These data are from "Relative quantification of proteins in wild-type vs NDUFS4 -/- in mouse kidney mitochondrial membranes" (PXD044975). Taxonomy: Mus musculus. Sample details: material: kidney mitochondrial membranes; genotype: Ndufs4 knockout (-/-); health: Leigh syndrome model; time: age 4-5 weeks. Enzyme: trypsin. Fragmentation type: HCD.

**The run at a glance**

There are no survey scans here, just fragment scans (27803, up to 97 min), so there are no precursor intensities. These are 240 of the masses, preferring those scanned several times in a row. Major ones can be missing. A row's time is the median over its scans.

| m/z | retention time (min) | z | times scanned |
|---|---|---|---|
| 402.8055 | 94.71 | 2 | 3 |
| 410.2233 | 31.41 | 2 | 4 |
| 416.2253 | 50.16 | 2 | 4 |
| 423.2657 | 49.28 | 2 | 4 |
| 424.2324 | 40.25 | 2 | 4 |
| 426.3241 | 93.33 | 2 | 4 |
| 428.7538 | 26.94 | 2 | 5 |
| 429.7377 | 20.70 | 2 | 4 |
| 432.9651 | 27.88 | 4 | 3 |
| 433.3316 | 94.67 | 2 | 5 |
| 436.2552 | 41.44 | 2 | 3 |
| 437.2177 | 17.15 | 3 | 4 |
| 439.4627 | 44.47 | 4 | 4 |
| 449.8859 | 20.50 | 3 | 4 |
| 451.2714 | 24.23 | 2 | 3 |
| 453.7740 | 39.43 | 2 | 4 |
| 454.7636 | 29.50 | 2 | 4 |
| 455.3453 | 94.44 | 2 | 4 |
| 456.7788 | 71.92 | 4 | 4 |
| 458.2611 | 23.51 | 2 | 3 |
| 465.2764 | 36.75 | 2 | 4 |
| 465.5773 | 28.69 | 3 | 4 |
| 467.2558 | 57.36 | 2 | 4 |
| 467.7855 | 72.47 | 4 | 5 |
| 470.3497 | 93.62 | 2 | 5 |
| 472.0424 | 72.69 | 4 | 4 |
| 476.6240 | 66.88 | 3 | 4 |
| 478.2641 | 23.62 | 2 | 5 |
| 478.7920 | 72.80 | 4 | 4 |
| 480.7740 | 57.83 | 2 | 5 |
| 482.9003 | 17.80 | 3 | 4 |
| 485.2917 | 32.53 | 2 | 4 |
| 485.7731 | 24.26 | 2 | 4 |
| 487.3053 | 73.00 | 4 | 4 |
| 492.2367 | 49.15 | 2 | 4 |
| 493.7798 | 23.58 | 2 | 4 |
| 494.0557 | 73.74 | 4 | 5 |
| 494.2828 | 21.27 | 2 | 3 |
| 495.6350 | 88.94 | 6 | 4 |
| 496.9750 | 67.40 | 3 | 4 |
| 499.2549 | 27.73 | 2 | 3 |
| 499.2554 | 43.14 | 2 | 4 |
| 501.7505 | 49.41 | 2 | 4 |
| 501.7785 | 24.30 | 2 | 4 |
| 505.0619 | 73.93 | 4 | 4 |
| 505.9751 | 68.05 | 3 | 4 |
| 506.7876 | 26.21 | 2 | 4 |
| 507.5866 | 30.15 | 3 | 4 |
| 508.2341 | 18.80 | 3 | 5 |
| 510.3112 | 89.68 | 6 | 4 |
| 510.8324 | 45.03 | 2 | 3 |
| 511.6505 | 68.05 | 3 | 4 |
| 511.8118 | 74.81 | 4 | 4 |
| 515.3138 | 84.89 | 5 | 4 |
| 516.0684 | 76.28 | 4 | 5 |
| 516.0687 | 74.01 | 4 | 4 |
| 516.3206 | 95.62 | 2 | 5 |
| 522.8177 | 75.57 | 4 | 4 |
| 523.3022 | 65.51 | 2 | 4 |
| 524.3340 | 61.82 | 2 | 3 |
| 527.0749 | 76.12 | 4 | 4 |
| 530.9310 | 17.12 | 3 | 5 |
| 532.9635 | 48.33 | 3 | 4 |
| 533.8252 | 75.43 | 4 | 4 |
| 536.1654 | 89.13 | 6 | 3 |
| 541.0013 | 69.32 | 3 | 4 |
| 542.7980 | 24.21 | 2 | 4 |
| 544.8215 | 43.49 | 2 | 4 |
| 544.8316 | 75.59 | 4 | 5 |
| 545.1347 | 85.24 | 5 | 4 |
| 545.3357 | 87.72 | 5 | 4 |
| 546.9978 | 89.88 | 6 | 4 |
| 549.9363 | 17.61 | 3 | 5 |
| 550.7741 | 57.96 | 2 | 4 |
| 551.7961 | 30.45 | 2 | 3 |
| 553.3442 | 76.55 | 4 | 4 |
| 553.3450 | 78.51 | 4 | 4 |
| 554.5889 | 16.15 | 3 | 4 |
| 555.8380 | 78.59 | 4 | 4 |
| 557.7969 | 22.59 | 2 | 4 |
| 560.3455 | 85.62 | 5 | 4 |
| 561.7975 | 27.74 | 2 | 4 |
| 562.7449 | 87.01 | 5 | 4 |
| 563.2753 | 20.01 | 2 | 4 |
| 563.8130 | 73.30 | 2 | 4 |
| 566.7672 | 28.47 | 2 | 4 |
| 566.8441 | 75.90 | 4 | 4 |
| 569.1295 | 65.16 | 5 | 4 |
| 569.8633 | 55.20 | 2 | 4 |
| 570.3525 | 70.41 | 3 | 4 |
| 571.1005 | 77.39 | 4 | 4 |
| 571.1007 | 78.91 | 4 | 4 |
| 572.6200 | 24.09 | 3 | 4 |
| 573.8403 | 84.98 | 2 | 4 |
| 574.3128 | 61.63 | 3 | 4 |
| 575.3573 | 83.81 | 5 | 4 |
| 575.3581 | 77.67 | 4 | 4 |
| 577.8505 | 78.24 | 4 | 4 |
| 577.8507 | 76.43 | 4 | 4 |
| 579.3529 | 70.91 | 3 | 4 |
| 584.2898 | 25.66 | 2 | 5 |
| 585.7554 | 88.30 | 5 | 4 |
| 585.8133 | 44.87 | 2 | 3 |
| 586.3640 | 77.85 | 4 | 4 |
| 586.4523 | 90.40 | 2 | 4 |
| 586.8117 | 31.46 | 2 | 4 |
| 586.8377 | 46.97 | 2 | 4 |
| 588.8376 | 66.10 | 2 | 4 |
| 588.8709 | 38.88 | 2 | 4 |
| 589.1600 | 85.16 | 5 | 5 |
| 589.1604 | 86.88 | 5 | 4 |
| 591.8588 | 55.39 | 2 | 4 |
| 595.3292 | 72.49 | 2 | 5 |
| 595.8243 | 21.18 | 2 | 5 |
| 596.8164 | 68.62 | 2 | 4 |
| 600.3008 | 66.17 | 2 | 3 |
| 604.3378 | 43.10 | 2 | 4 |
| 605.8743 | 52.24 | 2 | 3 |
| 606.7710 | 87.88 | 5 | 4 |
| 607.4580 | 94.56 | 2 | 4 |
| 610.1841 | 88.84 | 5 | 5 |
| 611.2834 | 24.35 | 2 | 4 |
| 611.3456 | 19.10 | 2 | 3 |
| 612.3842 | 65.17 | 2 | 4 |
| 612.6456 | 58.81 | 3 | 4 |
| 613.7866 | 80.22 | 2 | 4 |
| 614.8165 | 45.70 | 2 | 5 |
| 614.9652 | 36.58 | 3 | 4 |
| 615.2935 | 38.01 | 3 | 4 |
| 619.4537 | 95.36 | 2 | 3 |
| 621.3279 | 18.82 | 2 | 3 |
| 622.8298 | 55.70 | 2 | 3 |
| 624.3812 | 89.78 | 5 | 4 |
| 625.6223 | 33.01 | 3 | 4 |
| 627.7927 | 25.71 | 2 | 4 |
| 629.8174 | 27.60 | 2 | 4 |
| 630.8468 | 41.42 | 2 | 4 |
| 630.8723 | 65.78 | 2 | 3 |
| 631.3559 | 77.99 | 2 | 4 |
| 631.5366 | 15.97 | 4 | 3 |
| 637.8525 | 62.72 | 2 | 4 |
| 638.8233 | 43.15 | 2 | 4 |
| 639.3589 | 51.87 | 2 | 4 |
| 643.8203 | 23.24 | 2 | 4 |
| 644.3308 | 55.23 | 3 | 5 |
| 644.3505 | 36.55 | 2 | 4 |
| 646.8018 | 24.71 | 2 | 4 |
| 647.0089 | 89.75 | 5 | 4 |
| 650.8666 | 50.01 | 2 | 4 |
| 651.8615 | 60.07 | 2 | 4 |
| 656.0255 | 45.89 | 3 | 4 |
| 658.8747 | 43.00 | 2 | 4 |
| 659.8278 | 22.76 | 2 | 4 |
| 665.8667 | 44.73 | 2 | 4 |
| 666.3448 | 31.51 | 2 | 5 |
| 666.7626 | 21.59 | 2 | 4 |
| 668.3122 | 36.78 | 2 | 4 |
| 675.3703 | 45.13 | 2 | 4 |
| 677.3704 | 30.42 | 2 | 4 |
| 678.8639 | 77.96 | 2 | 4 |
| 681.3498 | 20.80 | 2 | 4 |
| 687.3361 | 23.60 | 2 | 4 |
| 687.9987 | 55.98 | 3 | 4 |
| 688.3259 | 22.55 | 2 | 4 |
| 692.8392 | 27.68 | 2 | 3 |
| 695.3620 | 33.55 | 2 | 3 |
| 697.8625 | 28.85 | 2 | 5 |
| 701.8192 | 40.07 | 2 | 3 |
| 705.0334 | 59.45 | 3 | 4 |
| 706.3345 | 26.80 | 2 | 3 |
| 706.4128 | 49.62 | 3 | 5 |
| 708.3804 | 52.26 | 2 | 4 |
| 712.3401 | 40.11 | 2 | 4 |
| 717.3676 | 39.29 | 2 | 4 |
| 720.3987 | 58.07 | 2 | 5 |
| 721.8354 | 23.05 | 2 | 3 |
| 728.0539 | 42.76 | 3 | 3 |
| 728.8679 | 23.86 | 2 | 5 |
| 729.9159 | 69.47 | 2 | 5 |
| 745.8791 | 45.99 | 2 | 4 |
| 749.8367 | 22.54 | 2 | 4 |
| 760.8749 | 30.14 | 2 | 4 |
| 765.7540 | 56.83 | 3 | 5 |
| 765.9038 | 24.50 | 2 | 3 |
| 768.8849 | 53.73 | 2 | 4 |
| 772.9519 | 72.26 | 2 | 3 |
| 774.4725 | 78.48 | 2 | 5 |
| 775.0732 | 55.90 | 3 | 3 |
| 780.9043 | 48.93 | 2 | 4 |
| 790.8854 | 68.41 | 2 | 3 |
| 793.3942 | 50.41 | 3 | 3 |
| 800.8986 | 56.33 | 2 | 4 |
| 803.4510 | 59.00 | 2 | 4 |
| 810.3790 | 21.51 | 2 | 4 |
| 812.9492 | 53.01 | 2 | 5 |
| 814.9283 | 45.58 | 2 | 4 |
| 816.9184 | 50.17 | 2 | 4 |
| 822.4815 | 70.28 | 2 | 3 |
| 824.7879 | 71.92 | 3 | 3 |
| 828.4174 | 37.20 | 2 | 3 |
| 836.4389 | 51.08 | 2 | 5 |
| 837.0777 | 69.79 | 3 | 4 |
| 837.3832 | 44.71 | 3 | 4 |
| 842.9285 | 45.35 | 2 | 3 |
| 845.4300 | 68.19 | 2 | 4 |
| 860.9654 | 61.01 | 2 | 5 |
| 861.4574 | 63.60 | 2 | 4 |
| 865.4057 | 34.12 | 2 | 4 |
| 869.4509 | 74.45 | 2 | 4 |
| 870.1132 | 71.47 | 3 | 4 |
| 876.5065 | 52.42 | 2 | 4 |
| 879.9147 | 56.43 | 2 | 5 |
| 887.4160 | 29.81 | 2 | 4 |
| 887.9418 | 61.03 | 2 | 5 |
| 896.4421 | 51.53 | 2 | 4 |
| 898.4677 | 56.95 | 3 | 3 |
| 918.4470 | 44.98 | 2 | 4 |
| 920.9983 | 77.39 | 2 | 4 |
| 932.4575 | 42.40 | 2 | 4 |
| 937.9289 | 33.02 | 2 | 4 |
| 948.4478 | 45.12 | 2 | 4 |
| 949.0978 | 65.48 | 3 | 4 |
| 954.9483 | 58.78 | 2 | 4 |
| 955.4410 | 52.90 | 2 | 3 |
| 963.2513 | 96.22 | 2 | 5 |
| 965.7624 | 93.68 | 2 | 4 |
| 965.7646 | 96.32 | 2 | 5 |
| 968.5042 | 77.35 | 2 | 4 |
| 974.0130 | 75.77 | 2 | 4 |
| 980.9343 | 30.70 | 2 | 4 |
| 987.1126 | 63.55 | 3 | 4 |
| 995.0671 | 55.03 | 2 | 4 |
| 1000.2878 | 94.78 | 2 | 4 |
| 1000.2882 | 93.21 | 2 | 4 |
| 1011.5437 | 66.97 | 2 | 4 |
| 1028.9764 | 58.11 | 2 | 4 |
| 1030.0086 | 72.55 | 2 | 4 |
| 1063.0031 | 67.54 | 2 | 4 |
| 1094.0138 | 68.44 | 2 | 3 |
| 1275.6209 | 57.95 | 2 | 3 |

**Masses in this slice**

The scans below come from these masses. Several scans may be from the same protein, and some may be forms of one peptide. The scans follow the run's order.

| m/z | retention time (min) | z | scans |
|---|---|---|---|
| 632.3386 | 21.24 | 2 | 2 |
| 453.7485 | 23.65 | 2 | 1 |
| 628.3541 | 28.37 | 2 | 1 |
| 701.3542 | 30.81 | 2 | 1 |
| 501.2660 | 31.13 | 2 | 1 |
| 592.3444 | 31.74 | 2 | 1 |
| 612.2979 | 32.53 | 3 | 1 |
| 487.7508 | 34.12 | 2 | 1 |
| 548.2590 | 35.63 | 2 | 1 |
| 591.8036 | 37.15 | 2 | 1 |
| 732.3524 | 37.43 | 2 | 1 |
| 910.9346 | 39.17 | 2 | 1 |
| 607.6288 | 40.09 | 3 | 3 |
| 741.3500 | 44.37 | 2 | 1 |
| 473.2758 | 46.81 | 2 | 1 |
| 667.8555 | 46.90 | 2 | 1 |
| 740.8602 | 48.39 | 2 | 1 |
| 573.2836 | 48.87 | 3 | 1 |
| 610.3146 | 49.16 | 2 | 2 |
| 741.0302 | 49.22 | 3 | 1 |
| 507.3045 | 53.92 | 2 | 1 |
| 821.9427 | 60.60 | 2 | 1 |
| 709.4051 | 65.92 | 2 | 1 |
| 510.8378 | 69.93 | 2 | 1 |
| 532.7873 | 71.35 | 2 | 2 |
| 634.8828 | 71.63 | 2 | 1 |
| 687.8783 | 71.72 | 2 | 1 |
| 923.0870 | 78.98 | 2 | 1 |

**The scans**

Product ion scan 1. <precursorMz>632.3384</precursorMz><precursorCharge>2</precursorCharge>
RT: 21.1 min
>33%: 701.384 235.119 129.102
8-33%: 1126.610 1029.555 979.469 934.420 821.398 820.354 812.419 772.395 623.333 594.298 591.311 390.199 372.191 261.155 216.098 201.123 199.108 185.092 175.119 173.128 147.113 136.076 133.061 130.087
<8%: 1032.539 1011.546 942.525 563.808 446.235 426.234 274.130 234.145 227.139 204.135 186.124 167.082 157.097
Peak identities:
| m/z | ion |
|---|---|
| 235.119 | b2 |
| 129.102 | y1-H2O |
| 701.384 | y7 |
| 623.333 | parent-H2O^2 |
| 261.155 | y3 |
| 147.113 | y1 |
| 173.128 | internal SI-CO |
| 130.087 | y1-NH3 |
| 1029.555 | y10 |
| 201.123 | internal SI |
| 812.419 | y8-NH3 |
| 185.092 | internal PS |
| 1126.610 | y11 |
| 372.191 | y4-H2O |
| 390.199 | y4 |
| 199.108 | internal PT |
| 426.234 | internal PSIQ |
| 204.135 | y2 |
| 563.808 | y11^2 |
| 157.097 | internal PS-CO |
| 942.525 | y9 |
| 1011.546 | y10-H2O |
| 186.124 | y2-H2O |
| 167.082 | internal PS-H2O |
Likeliest peptide: HPSIQPTLEGGK
Confidence: almost certain
Protein: Electron transfer flavoprotein-ubiquinone oxidoreductase, mitochondrial (Etfdh, Q921G7)

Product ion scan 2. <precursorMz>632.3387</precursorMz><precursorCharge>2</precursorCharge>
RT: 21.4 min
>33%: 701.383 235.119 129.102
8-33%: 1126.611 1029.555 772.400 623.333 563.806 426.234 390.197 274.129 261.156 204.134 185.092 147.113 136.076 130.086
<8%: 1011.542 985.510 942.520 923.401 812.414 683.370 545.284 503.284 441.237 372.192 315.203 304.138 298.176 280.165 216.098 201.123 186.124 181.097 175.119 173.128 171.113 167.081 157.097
The same precursor as scan 1 and at about the same time. The peaks in common include that scan's y2, y3, y4, y7, y9, y10, y11 and y11^2.
Peak identities:
| m/z | ion |
|---|---|
| 235.119 | b2 |
| 701.383 | y7 |
| 129.102 | y1-H2O |
| 623.333 | parent-H2O^2 |
| 261.156 | y3 |
| 147.113 | y1 |
| 1029.555 | y10 |
| 390.197 | y4 |
| 130.086 | y1-NH3 |
| 1126.611 | y11 |
| 563.806 | y11^2 |
| 426.234 | internal PSIQ |
| 185.092 | internal PS |
| 204.134 | y2 |
| 812.414 | y8-NH3 |
| 503.284 | y5 |
| 372.192 | y4-H2O |
| 545.284 | b5-H2O |
| 304.138 | b3-H2O |
| 441.237 | internal PTLE |
| 280.165 | internal PSI-H2O |
| 173.128 | internal SI-CO |
| 186.124 | y2-H2O |
| 985.510 | b9-H2O |
| 942.520 | y9 |
| 1011.542 | y10-H2O |
| 157.097 | internal PS-CO |
| 298.176 | internal PSI |
| 201.123 | internal SI |
| 683.370 | y7-H2O |
| 167.081 | internal PS-H2O |
Likeliest peptide: HPSIQPTLEGGK
Confidence: almost certain
Protein: Electron transfer flavoprotein-ubiquinone oxidoreductase, mitochondrial (Etfdh, Q921G7)

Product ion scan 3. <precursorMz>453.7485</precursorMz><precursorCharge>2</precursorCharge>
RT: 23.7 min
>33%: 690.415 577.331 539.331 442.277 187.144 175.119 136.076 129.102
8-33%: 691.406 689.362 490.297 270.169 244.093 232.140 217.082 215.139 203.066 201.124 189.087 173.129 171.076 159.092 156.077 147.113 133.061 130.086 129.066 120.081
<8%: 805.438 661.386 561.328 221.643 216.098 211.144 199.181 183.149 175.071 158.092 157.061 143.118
Peak identities:
| m/z | ion |
|---|---|
| 577.331 | y5 |
| 175.119 | y1 |
| 690.415 | y6 |
| 217.082 | b2 |
| 189.087 | a2 |
| 490.297 | y4 |
| 158.092 | y1-NH3 |
| 805.438 | y7 |
Likeliest peptide: TDISTLTR
Confidence: almost certain
Protein: Fructose-1,6-bisphosphatase 1 (Fbp1, Q9QXD6)

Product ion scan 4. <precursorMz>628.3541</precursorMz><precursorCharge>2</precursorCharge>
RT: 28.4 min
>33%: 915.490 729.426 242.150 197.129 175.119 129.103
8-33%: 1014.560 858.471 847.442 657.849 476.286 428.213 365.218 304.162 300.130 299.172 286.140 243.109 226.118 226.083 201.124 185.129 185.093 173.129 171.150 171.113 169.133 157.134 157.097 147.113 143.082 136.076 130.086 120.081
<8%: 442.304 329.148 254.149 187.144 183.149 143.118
Peak identities:
| m/z | ion |
|---|---|
| 729.426 | y7 |
| 915.490 | y9 |
| 242.150 | b3 |
| 129.103 | internal VG-CO |
| 175.119 | y1 |
| 1014.560 | y10 |
| 157.097 | internal VG |
| 143.082 | b2 |
| 201.124 | internal VT |
| 365.218 | y7^2 |
| 173.129 | internal VT-CO |
| 858.471 | y8 |
| 286.140 | internal VGE |
| 171.113 | internal AV |
| 476.286 | y4 |
| 143.118 | internal AV-CO |
| 254.149 | internal PGV |
Likeliest peptide: AAVVGEPGVTVTR
Confidence: almost certain
Protein: Transketolase (Tkt, P40142)

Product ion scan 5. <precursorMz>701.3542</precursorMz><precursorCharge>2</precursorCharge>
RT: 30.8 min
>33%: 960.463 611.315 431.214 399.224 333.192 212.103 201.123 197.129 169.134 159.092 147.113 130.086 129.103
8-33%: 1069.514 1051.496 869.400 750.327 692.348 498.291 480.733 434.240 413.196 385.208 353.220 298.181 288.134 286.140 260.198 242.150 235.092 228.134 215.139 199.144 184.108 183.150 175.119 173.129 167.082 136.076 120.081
Peak identities:
| m/z | ion |
|---|---|
| 159.092 | W immonium |
| 129.103 | y1-H2O |
| 147.113 | y1 |
| 130.086 | y1-NH3 |
| 611.315 | b5 |
| 333.192 | y2 |
| 869.400 | b7 |
| 1069.514 | b9 |
| 1051.496 | b9-H2O |
| 434.240 | y3 |
| 215.139 | a2 |
| 692.348 | parent-H2O^2 |
Likeliest peptide: ELRPN[+0.9840]EEVTWK
Confidence: almost certain
Protein: NADH dehydrogenase [ubiquinone] 1 beta subcomplex subunit 1 (Ndufb1, P0DN34)

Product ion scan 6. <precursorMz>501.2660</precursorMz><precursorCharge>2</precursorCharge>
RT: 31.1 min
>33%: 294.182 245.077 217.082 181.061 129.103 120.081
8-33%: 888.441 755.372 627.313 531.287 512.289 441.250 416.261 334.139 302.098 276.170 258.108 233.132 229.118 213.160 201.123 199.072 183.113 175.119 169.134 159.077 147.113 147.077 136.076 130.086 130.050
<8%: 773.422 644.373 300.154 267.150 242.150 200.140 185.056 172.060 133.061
Peak identities:
| m/z | ion |
|---|---|
| 201.123 | a2 |
| 175.119 | y1 |
| 229.118 | b2 |
| 888.441 | y8 |
| 416.261 | y4 |
| 531.287 | y5 |
| 773.422 | y7 |
| 644.373 | y6 |
Likeliest peptide: IDEIDAIGR
Confidence: highly likely
Protein: Mitochondrial inner membrane m-AAA protease component AFG3L1 (Afg3l1, Q920A7)

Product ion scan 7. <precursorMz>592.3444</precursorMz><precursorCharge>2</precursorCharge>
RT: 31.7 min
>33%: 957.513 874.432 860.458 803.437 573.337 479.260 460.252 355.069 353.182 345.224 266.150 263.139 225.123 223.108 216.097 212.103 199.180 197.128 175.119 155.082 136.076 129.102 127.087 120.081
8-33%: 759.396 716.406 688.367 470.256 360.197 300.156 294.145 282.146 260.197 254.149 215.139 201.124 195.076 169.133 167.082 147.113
Peak identities:
| m/z | ion |
|---|---|
| 479.260 | y10^2 |
| 199.180 | a2 |
| 860.458 | y9 |
| 957.513 | y10 |
| 175.119 | y1 |
| 803.437 | y8 |
| 360.197 | y3 |
| 470.256 | y10-H2O^2 |
| 716.406 | y7 |
Likeliest peptide: ILPGSGSLVGQR
Confidence: almost certain
Protein: Cytosolic 10-formyltetrahydrofolate dehydrogenase (Aldh1l1, Q8R0Y6)

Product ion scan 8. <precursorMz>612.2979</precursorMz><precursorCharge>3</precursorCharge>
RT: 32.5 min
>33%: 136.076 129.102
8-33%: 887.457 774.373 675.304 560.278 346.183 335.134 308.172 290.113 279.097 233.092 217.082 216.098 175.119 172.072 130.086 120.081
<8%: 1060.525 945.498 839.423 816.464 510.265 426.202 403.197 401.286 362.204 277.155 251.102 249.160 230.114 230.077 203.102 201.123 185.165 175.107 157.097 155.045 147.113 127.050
Peak identities:
| m/z | ion |
|---|---|
| 136.076 | Y immonium |
| 216.098 | y2-H2O |
| 217.082 | y2-NH3 |
| 308.172 | internal GLH |
| 203.102 | b2 |
| 362.204 | y3 |
| 175.107 | a2 |
| 839.423 | b8 |
| 510.265 | b5 |
Likeliest peptide: TTGLHVTEYEDNLKQS
Confidence: more likely than not
Protein: Electron transfer flavoprotein-ubiquinone oxidoreductase, mitochondrial (Etfdh, Q921G7), if the peptide is right

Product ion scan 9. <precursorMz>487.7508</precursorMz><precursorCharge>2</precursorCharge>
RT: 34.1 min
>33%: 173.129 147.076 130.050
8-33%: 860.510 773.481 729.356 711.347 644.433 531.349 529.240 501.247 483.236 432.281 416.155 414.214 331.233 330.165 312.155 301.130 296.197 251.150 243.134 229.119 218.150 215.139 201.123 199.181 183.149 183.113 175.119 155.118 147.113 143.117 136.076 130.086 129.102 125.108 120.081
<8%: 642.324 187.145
Peak identities:
| m/z | ion |
|---|---|
| 130.050 | y1-NH3 |
| 147.076 | y1 |
| 201.123 | a2 |
| 529.240 | b4 |
| 501.247 | a4 |
| 136.076 | Y immonium |
| 416.155 | internal DYH |
| 711.347 | b6-H2O |
| 414.214 | internal YHI |
| 229.119 | b2 |
| 729.356 | b6 |
| 642.324 | b5 |
Likeliest peptide: LDYHISVQ
Confidence: almost certain
Protein: ATP synthase peripheral stalk subunit b, mitochondrial (Atp5pb, Q9CQQ7)

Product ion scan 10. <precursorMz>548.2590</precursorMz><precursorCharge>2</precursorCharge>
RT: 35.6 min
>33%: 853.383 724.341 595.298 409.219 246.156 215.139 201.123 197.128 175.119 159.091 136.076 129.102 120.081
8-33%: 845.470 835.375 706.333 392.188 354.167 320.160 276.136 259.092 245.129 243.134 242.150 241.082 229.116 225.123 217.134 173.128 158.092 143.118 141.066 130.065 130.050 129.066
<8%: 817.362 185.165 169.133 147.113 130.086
Peak identities:
| m/z | ion |
|---|---|
| 215.139 | a2 |
| 595.298 | y4 |
| 409.219 | y3 |
| 175.119 | y1 |
| 724.341 | y5 |
| 853.383 | y6 |
| 246.156 | y2 |
| 159.091 | W immonium |
| 136.076 | Y immonium |
| 241.082 | internal EE-H2O |
| 259.092 | internal EE |
| 225.123 | b2-H2O |
| 706.333 | y5-H2O |
| 354.167 | b3-H2O |
| 835.375 | y6-H2O |
| 243.134 | b2 |
| 392.188 | y3-NH3 |
| 158.092 | y1-NH3 |
Likeliest peptide: ELEEWYAR
Confidence: almost certain
Protein: Clathrin light chain A (Clta, O08585)

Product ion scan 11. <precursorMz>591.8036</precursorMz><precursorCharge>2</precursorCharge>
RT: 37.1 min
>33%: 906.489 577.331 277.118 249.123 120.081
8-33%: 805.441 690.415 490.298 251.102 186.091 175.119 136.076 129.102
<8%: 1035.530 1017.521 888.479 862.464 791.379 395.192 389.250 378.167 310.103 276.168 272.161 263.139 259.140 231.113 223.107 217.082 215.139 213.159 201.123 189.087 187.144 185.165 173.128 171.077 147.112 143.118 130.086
Against scan 3, the neutral mass is about 276.11 Da heavier. Shared peaks include that scan's y1, y4, y5, y6 and y7.
Peak identities:
| m/z | ion |
|---|---|
| 120.081 | F immonium |
| 249.123 | a2 |
| 906.489 | y8 |
| 577.331 | y5 |
| 277.118 | b2 |
| 690.415 | y6 |
| 805.441 | y7 |
| 175.119 | y1 |
| 490.298 | y4 |
| 1035.530 | y9 |
| 217.082 | internal TD |
| 276.168 | y2 |
| 201.123 | internal IS |
| 187.144 | internal TL-CO |
| 888.479 | y8-H2O |
| 389.250 | y3 |
| 215.139 | internal TL |
| 259.140 | y2-NH3 |
| 1017.521 | y9-H2O |
| 173.128 | internal IS-CO |
| 189.087 | internal ST |
| 171.077 | internal ST-H2O |
| 378.167 | b3 |
Likeliest peptide: FETDISTLTR
Confidence: almost certain
Protein: Fructose-1,6-bisphosphatase 1 (Fbp1, Q9QXD6)

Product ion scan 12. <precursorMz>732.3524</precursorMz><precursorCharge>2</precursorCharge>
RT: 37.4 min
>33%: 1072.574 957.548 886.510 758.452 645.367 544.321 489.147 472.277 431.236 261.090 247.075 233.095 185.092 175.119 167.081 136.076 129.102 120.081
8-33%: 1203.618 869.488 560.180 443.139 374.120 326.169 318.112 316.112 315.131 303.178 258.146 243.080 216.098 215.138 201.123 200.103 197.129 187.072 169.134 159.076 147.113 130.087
Peak identities:
| m/z | ion |
|---|---|
| 645.367 | y5 |
| 758.452 | y6 |
| 233.095 | a2 |
| 886.510 | y7 |
| 175.119 | y1 |
| 247.075 | internal MD |
| 1072.574 | y9 |
| 957.548 | y8 |
| 489.147 | b4-H2O |
| 544.321 | y4 |
| 431.236 | y3 |
| 261.090 | b2 |
| 303.178 | y2 |
| 1203.618 | y10 |
| 374.120 | b3-H2O |
| 318.112 | internal MDA |
| 869.488 | y7-NH3 |
| 243.080 | b2-H2O |
| 315.131 | internal DAQ |
| 215.138 | internal LT |
| 187.072 | internal DA |
| 560.180 | b5-H2O |
| 200.103 | internal AQ |
| 197.129 | internal LT-H2O |
| 159.076 | internal DA-CO |
Likeliest peptide: EMMDAQLTLQQR
Confidence: almost certain
Protein: NADH dehydrogenase [ubiquinone] 1 beta subcomplex subunit 7 (Ndufb7, Q9CR61)

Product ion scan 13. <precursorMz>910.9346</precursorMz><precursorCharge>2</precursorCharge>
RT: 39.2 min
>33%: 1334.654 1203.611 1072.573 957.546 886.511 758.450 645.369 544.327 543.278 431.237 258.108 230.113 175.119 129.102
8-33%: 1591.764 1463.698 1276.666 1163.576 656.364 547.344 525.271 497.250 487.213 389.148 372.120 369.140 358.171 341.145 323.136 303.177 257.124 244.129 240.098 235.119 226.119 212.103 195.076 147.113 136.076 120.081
Against scan 12, this peptide measures about 357.16 Da heavier. Recurring here: that scan's y2, y3, y5, y6, y7, y8, y9 and y10.
Peak identities:
| m/z | ion |
|---|---|
| 230.113 | b2 |
| 957.546 | y8 |
| 645.369 | y5 |
| 1072.573 | y9 |
| 1203.611 | y10 |
| 758.450 | y6 |
| 431.237 | y3 |
| 175.119 | y1 |
| 258.108 | internal QE |
| 1334.654 | y11 |
| 886.511 | y7 |
| 303.177 | y2 |
| 358.171 | b3 |
| 1463.698 | y12 |
| 487.213 | b4 |
| 240.098 | internal QE-H2O |
| 389.148 | internal QEM |
| 212.103 | b2-H2O |
| 1591.764 | y13 |
| 257.124 | internal QQ |
| 341.145 | b3-NH3 |
Likeliest peptide: TQQEMMDAQLTLQQR
Confidence: almost certain
Protein: NADH dehydrogenase [ubiquinone] 1 beta subcomplex subunit 7 (Ndufb7, Q9CR61)

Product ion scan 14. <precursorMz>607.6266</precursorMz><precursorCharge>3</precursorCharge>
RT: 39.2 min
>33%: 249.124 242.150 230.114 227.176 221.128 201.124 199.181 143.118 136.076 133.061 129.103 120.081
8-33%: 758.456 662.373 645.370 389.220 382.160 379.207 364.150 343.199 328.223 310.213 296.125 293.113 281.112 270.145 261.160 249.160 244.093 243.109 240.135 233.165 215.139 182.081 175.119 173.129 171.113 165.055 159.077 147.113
Same neutral mass as scan 13, in a different charge state and at about the same time. Shared peaks include that scan's b2, y1, y5 and y6.
Peak identities:
| m/z | ion |
|---|---|
| 230.114 | b2 |
| 175.119 | y1 |
| 645.370 | y5 |
| 758.456 | y6 |
Likeliest peptide: TQQEMMDAQLTLQQR
Confidence: more likely than not
Protein: NADH dehydrogenase [ubiquinone] 1 beta subcomplex subunit 7 (Ndufb7, Q9CR61), if the peptide is right

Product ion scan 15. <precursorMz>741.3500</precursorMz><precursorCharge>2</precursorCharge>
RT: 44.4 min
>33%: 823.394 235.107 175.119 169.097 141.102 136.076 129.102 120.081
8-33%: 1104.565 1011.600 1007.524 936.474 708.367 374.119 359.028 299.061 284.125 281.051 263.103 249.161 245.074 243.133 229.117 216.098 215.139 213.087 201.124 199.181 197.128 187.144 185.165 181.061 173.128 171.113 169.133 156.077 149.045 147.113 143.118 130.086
Peak identities:
| m/z | ion |
|---|---|
| 120.081 | F immonium |
| 823.394 | y6 |
| 136.076 | Y immonium |
| 235.107 | a2 |
| 169.097 | internal PA |
| 175.119 | y1 |
| 141.102 | internal PA-CO |
| 708.367 | y5 |
| 201.124 | internal IN[+0.9840]-CO |
| 936.474 | y7 |
| 284.125 | internal DPA |
| 1104.565 | y9 |
| 263.103 | b2 |
| 245.074 | internal N[+0.9840]E |
| 213.087 | internal DP |
| 1007.524 | y8 |
| 229.117 | internal IN[+0.9840] |
Likeliest peptide: DFDPAIN[+0.9840]EYLQR
Confidence: almost certain
Protein: Fructose-1,6-bisphosphatase 1 (Fbp1, Q9QXD6)

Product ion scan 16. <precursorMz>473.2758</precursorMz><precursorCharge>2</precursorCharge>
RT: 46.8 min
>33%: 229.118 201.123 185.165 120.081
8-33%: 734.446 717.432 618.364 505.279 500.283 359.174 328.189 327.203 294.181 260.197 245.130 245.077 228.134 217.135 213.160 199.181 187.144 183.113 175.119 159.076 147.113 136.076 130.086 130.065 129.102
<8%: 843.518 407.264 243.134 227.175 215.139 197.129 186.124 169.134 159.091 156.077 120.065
Peak identities:
| m/z | ion |
|---|---|
| 201.123 | a2 |
| 229.118 | b2 |
| 129.102 | y1-H2O |
| 618.364 | y5 |
| 147.113 | y1 |
| 717.432 | y6 |
| 359.174 | internal INM |
| 327.203 | internal VIN |
| 260.197 | y2 |
| 328.189 | b3 |
| 505.279 | y4 |
| 130.086 | y1-NH3 |
Likeliest peptide: DLVINMLK
Confidence: almost certain
Protein: Fructose-1,6-bisphosphatase 1 (Fbp1, Q9QXD6)

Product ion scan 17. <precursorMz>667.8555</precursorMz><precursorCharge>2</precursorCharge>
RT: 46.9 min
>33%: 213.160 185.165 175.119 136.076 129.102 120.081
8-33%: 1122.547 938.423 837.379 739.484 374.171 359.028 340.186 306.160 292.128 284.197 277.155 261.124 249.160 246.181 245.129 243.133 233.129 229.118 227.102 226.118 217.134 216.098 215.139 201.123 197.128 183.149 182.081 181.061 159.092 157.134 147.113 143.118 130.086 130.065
Peak identities:
| m/z | ion |
|---|---|
| 185.165 | a2 |
| 175.119 | y1 |
| 213.160 | b2 |
| 306.160 | y2 |
| 284.197 | b3 |
| 938.423 | y8 |
| 1122.547 | y10 |
| 837.379 | y7 |
Likeliest peptide: VLALTSSLEDMR
Confidence: almost certain
Protein: C-1-tetrahydrofolate synthase, cytoplasmic (Mthfd1, Q922D8)

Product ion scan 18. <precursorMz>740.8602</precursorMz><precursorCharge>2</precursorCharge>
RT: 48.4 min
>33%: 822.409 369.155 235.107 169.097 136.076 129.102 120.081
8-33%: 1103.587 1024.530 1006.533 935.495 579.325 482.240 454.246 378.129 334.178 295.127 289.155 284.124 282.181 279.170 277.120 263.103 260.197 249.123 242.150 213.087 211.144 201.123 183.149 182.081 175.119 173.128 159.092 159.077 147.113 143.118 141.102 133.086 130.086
Against scan 15, this peptide measures about 0.98 Da lighter. The peaks in common include scan 15's b2 and y1. Shifted by that mass: scan 15's y6 to 822.409, y7 to 935.495, y8 to 1006.533, y9 to 1103.587.
Peak identities:
| m/z | ion |
|---|---|
| 120.081 | F immonium |
| 235.107 | a2 |
| 136.076 | Y immonium |
| 822.409 | y6 |
| 169.097 | internal PA |
| 1103.587 | y9 |
| 175.119 | y1 |
| 935.495 | y7 |
| 141.102 | internal PA-CO |
| 284.124 | internal DPA |
| 263.103 | b2 |
| 579.325 | y4 |
| 1006.533 | y8 |
| 242.150 | internal LQ |
| 378.129 | b3 |
| 213.087 | internal DP |
| 282.181 | internal PAI |
Likeliest peptide: DFDPAINEYLQR
Confidence: almost certain
Protein: Fructose-1,6-bisphosphatase 1 (Fbp1, Q9QXD6)

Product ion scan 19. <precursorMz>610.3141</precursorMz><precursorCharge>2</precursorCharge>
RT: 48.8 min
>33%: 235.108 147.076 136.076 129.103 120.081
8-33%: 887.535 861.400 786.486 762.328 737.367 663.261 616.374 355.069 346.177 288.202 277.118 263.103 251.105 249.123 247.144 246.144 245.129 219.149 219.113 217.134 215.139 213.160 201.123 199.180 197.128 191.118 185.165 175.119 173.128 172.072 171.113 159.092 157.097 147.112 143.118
Peak identities:
| m/z | ion |
|---|---|
| 120.081 | F immonium |
| 147.076 | y2 |
| 762.328 | b7 |
| 246.144 | y3 |
| 861.400 | b8 |
| 219.113 | b2 |
| 191.118 | a2 |
| 663.261 | b6 |
Likeliest peptide: FAEEADVVIVGA
Confidence: almost certain
Protein: Electron transfer flavoprotein-ubiquinone oxidoreductase, mitochondrial (Etfdh, Q921G7)

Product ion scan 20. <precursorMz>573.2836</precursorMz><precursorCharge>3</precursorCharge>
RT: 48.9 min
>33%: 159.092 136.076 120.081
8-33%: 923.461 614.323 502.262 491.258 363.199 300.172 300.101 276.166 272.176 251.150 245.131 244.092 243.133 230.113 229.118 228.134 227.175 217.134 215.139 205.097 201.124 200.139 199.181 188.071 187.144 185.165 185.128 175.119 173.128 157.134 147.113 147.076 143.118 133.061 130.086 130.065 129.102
Peak identities:
| m/z | ion |
|---|---|
| 120.081 | F immonium |
| 175.119 | y1 |
| 491.258 | y4 |
| 363.199 | y3 |
| 923.461 | y8 |
| 276.166 | y2 |
| 300.101 | b3-H2O |
Likeliest peptide: EGMNILHDFGIQSTR
Confidence: highly likely
Protein: Glucose-6-phosphatase catalytic subunit 1 (G6pc1, P35576)

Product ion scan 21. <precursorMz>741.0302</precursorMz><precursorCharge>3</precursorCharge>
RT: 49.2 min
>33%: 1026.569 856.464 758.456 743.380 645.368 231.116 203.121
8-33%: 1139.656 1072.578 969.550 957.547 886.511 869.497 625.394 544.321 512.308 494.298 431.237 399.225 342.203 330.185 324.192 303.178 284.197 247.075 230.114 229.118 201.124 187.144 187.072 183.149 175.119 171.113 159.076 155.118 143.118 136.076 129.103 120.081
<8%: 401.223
Relative to scan 13, the neutral mass is about 400.21 Da heavier. Shared peaks include scan 13's y1, y2, y3, y5, y6, y7, y8 and y9.
Peak identities:
| m/z | ion |
|---|---|
| 645.368 | y5 |
| 758.456 | y6 |
| 203.121 | a2 |
| 231.116 | b2 |
| 431.237 | y3 |
| 544.321 | y4 |
| 175.119 | y1 |
| 886.511 | y7 |
| 303.178 | y2 |
| 330.185 | b3 |
| 1072.578 | y9 |
| 247.075 | internal MD |
| 957.547 | y8 |
| 171.113 | internal VA |
| 159.076 | internal DA-CO |
| 230.114 | internal TQ |
| 187.072 | internal DA |
| 143.118 | internal VA-CO |
| 401.223 | b4 |
Likeliest peptide: VMVATQQEMMDAQLTLQQR
Confidence: almost certain
Protein: NADH dehydrogenase [ubiquinone] 1 beta subcomplex subunit 7 (Ndufb7, Q9CR61)

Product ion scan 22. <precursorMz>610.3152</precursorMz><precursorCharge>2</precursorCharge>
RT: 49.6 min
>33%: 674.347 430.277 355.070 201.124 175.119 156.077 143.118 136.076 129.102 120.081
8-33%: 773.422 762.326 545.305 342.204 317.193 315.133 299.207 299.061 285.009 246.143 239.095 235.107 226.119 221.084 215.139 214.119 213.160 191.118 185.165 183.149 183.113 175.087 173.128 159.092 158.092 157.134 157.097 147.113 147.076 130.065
The same precursor as scan 19. The peaks in common include that scan's b7, y2 and y3.
Peak identities:
| m/z | ion |
|---|---|
| 120.081 | F immonium |
| 147.076 | y2 |
| 762.326 | b7 |
| 246.143 | y3 |
| 191.118 | a2 |
Likeliest peptide: FAEEADVVIVGA
Confidence: about even
Protein: Electron transfer flavoprotein-ubiquinone oxidoreductase, mitochondrial (Etfdh, Q921G7), if the peptide is right

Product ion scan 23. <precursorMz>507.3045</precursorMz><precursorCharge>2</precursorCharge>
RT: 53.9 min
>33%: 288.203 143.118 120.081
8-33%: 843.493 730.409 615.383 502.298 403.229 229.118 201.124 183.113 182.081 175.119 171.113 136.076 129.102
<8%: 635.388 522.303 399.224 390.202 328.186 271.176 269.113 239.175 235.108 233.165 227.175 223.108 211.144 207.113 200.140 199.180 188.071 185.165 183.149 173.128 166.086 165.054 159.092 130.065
Peak identities:
| m/z | ion |
|---|---|
| 288.203 | y2 |
| 143.118 | a2 |
| 730.409 | y6 |
| 615.383 | y5 |
| 843.493 | y7 |
| 175.119 | y1 |
| 171.113 | b2 |
| 201.124 | internal LD-CO |
| 502.298 | y4 |
| 229.118 | internal LD |
| 403.229 | y3 |
| 199.180 | internal IL-CO |
| 399.224 | b4 |
| 328.186 | internal DIV |
| 271.176 | y2-NH3 |
| 227.175 | internal IL |
Likeliest peptide: GILDIVDIR
Confidence: almost certain
Protein: Peroxisomal succinyl-coenzyme A thioesterase (Acot4, Q8BWN8)

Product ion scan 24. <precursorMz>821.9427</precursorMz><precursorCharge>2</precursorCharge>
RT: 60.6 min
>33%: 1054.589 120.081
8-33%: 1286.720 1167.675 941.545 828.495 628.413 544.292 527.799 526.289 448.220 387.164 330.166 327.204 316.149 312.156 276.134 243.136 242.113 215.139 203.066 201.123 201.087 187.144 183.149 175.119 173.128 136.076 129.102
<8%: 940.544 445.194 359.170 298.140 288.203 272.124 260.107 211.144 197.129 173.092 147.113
Peak identities:
| m/z | ion |
|---|---|
| 1054.589 | y9 |
| 120.081 | F immonium |
| 215.139 | internal EL-CO |
| 201.087 | b2 |
| 183.149 | internal LP-CO |
| 1167.675 | y10 |
| 276.134 | internal AGF |
| 828.495 | y7 |
| 243.136 | internal EL |
| 175.119 | y1 |
| 527.799 | y9^2 |
| 628.413 | y5 |
| 173.092 | a2 |
| 211.144 | internal LP |
| 298.140 | internal PEA |
| 272.124 | b3 |
| 288.203 | y2 |
Likeliest peptide: AEAGFLPEAELLNLR
Confidence: almost certain
Protein: Transketolase (Tkt, P40142)

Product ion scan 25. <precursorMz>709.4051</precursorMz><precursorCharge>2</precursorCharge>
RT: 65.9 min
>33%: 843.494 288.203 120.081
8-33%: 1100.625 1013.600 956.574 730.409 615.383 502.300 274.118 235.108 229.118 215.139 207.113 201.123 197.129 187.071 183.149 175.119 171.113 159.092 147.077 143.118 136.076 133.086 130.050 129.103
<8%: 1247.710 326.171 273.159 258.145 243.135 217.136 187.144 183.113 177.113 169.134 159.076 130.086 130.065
Compared with scan 23, this peptide measures about 404.20 Da heavier. The peaks in common include scan 23's y1, y2, y4, y5, y6 and y7.
Peak identities:
| m/z | ion |
|---|---|
| 120.081 | F immonium |
| 288.203 | y2 |
| 843.494 | y7 |
| 171.113 | b2 |
| 143.118 | a2 |
| 1013.600 | y9 |
| 730.409 | y6 |
| 615.383 | y5 |
| 175.119 | y1 |
| 1100.625 | y10 |
| 201.123 | internal LD-CO |
| 956.574 | y8 |
| 229.118 | internal LD |
| 235.108 | internal FS |
| 502.300 | y4 |
| 207.113 | internal FS-CO |
| 258.145 | internal SGI |
| 1247.710 | y11 |
Likeliest peptide: VAFSGILDIVDIR
Confidence: almost certain
Protein: Peroxisomal succinyl-coenzyme A thioesterase (Acot4, Q8BWN8)

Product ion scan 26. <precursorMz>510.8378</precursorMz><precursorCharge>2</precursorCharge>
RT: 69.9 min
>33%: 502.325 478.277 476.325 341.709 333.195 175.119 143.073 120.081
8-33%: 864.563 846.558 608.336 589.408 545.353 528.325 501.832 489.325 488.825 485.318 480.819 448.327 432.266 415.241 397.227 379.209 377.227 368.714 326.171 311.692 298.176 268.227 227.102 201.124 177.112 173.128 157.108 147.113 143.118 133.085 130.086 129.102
Peak identities:
| m/z | ion |
|---|---|
| 175.119 | y1 |
| 502.325 | parent-NH3^2 |
| 333.195 | y5-NH3^2 |
| 341.709 | y5^2 |
| 476.325 | b3 |
| 528.325 | y4-NH3 |
| 501.832 | parent-H2O^2 |
| 415.241 | y3-NH3 |
| 448.327 | a3 |
| 377.227 | y6^2 |
| 545.353 | y4 |
| 846.558 | b6 |
| 368.714 | y6-NH3^2 |
| 157.108 | y1-H2O |
| 432.266 | y3 |
| 268.227 | b1 |
| 589.408 | b4 |
Likeliest peptide: [+210.1984]-GAHLTRR
Confidence: highly likely
Protein: NADH dehydrogenase [ubiquinone] 1 beta subcomplex subunit 7 (Ndufb7, Q9CR61)

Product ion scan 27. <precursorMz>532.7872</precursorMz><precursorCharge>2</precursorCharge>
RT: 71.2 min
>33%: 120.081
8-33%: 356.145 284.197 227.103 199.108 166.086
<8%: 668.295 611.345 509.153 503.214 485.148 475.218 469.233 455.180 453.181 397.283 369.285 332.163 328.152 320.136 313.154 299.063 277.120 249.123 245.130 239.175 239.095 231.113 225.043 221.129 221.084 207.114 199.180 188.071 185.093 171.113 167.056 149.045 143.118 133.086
Peak identities:
| m/z | ion |
|---|---|
| 120.081 | F immonium |
| 356.145 | internal PEE |
| 284.197 | b3 |
| 166.086 | y1 |
| 227.103 | internal PE |
| 199.108 | internal PE-CO |
| 249.123 | internal EF-CO |
| 313.154 | y2 |
| 171.113 | b2 |
| 503.214 | internal PEEF |
| 369.285 | a4 |
| 668.295 | y5 |
| 277.120 | internal EF |
| 143.118 | a2 |
| 397.283 | b4 |
| 469.233 | internal IPEE |
Likeliest peptide: LGLIPEEFF
Confidence: almost certain
Protein: ATP synthase peripheral stalk subunit b, mitochondrial (Atp5pb, Q9CQQ7)

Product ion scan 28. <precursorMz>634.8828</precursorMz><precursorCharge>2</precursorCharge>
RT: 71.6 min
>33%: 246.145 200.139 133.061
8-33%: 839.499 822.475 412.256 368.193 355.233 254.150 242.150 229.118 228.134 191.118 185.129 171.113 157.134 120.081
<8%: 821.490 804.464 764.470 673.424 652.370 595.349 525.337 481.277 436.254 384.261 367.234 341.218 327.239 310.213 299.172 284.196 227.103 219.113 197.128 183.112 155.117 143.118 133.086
Peak identities:
| m/z | ion |
|---|---|
| 133.061 | y1 |
| 200.139 | a2 |
| 246.145 | y2 |
| 228.134 | b2 |
| 242.150 | internal GLA |
| 185.129 | internal LA |
| 157.134 | internal LA-CO |
| 229.118 | y2-NH3 |
| 822.475 | b9-NH3 |
| 171.113 | internal LG |
| 412.256 | y4-H2O |
| 368.193 | b4-H2O |
| 839.499 | b9 |
| 355.233 | internal LGLA |
| 143.118 | internal LG-CO |
| 821.490 | b9-H2O |
| 652.370 | b7-NH3 |
| 481.277 | b5-H2O |
| 284.196 | internal LLG |
| 299.172 | y3-H2O |
| 595.349 | b6-NH3 |
| 341.218 | internal LGLG |
| 764.470 | b8-H2O |
Likeliest peptide: NLGTLLGLGLALN
Confidence: highly likely
Protein: Glucose-6-phosphatase catalytic subunit 1 (G6pc1, P35576)

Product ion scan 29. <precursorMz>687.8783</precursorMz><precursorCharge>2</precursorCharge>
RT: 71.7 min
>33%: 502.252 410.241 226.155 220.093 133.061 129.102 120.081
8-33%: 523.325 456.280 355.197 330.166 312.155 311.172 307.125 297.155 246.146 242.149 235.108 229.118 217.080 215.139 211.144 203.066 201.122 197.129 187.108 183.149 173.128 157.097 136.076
Peak identities:
| m/z | ion |
|---|---|
| 133.061 | y1 |
| 220.093 | y2 |
| 242.149 | b3 |
| 307.125 | y3 |
| 203.066 | y2-NH3 |
| 312.155 | internal DTL-H2O |
| 523.325 | b6-H2O |
| 330.166 | internal DTL |
Likeliest peptide: AGLLSVVVDTLSSN
Confidence: more likely than not
Protein: Glycerol-3-phosphate acyltransferase 1, mitochondrial (Gpam, Q61586), if the peptide is right

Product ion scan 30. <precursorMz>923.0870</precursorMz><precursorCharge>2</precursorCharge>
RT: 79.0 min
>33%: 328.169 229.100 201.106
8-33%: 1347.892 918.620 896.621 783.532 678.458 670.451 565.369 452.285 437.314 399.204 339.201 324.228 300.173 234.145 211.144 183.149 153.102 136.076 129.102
Peak identities:
| m/z | ion |
|---|---|
| 328.169 | internal VPM |
| 339.201 | internal PLQ |
| 670.451 | y6 |
| 399.204 | b4 |
| 153.102 | b2-H2O |
| 129.102 | y1-H2O |
| 1347.892 | y12 |
| 678.458 | internal PLQIIL |
| 234.145 | y2 |
| 896.621 | y8 |
| 565.369 | internal PLQII |
| 452.285 | internal PLQI |
| 783.532 | y7 |
| 324.228 | internal ILP |
| 437.314 | internal IILP |
Likeliest peptide: AVPMVPLQIILPLLISK
Confidence: highly likely
Protein: Acetyl-coenzyme A transporter 1 (Slc33a1, Q99J27)

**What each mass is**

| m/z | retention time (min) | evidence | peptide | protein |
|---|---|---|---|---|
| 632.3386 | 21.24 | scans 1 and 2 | HPSIQPTLEGGK | Etfdh |
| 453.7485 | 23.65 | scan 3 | TDISTLTR | Fbp1 |
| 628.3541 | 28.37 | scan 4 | AAVVGEPGVTVTR | Tkt |
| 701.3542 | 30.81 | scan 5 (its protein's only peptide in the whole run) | ELRPN[+0.9840]EEVTWK | Ndufb1 (rests on one peptide) |
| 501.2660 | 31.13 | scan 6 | IDEIDAIGR | Afg3l1 |
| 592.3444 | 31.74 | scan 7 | ILPGSGSLVGQR | Aldh1l1 |
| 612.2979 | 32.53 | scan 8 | TTGLHVTEYEDNLKQS (uncertain) | Etfdh, if the peptide is right |
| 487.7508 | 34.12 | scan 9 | LDYHISVQ | Atp5pb |
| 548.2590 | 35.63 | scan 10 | ELEEWYAR | Clta |
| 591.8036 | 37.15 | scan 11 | FETDISTLTR | Fbp1 |
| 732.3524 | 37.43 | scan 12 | EMMDAQLTLQQR | Ndufb7 |
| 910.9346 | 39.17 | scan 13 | TQQEMMDAQLTLQQR | Ndufb7 |
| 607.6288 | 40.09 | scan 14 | TQQEMMDAQLTLQQR (uncertain) | Ndufb7, if the peptide is right |
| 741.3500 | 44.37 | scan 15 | DFDPAIN[+0.9840]EYLQR | Fbp1 |
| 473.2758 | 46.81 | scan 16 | DLVINMLK | Fbp1 |
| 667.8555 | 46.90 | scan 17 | VLALTSSLEDMR | Mthfd1 |
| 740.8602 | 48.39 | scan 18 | DFDPAINEYLQR | Fbp1 |
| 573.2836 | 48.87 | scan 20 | EGMNILHDFGIQSTR | G6pc1 |
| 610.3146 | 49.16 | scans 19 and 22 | FAEEADVVIVGA | Etfdh |
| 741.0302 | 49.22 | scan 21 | VMVATQQEMMDAQLTLQQR | Ndufb7 |
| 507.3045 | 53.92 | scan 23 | GILDIVDIR | Acot4 |
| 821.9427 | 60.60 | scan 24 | AEAGFLPEAELLNLR | Tkt |
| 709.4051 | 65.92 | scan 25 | VAFSGILDIVDIR | Acot4 |
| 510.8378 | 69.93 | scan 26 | [+210.1984]-GAHLTRR | Ndufb7 |
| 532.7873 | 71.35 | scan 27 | LGLIPEEFF | Atp5pb |
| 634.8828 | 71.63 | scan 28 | NLGTLLGLGLALN | G6pc1 |
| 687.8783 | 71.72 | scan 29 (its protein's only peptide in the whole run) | AGLLSVVVDTLSSN (uncertain) | Gpam, if the peptide is right (rests on one peptide) |
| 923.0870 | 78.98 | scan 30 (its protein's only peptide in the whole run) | AVPMVPLQIILPLLISK | Slc33a1 (rests on one peptide) |

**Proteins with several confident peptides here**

- Scans 1, 2 and 19: 2 peptides of Electron transfer flavoprotein-ubiquinone oxidoreductase, mitochondrial (Etfdh, Q921G7). These scans cover residues 64-75 and 345-356 of its 616 residues. Scans 8 and 22 may belong here too.
- Scans 3, 11, 15, 16 and 18: 4 peptides of Fructose-1,6-bisphosphatase 1 (Fbp1, Q9QXD6). These scans cover residues 7-16, 80-87 and 219-230 of its 338 residues.
- Scans 4 and 24: 2 peptides of Transketolase (Tkt, P40142). These scans cover residues 87-101 and 574-586 of its 623 residues.
- Scans 9 and 27: 2 peptides of ATP synthase peripheral stalk subunit b, mitochondrial (Atp5pb, Q9CQQ7). These scans cover residues 56-64 and 197-204 of its 256 residues.
- Scans 12, 13, 21 and 26: 4 peptides of NADH dehydrogenase [ubiquinone] 1 beta subcomplex subunit 7 (Ndufb7, Q9CR61). These scans cover residues 2-8 and 38-56 of its 137 residues. Scan 14 may belong here too.
- Scans 20 and 28: 2 peptides of Glucose-6-phosphatase catalytic subunit 1 (G6pc1, P35576). These scans cover residues 3-17 and 264-276 of its 357 residues.
- Scans 23 and 25: 2 peptides of Peroxisomal succinyl-coenzyme A thioesterase (Acot4, Q8BWN8). These scans cover residues 284-296 of its 421 residues.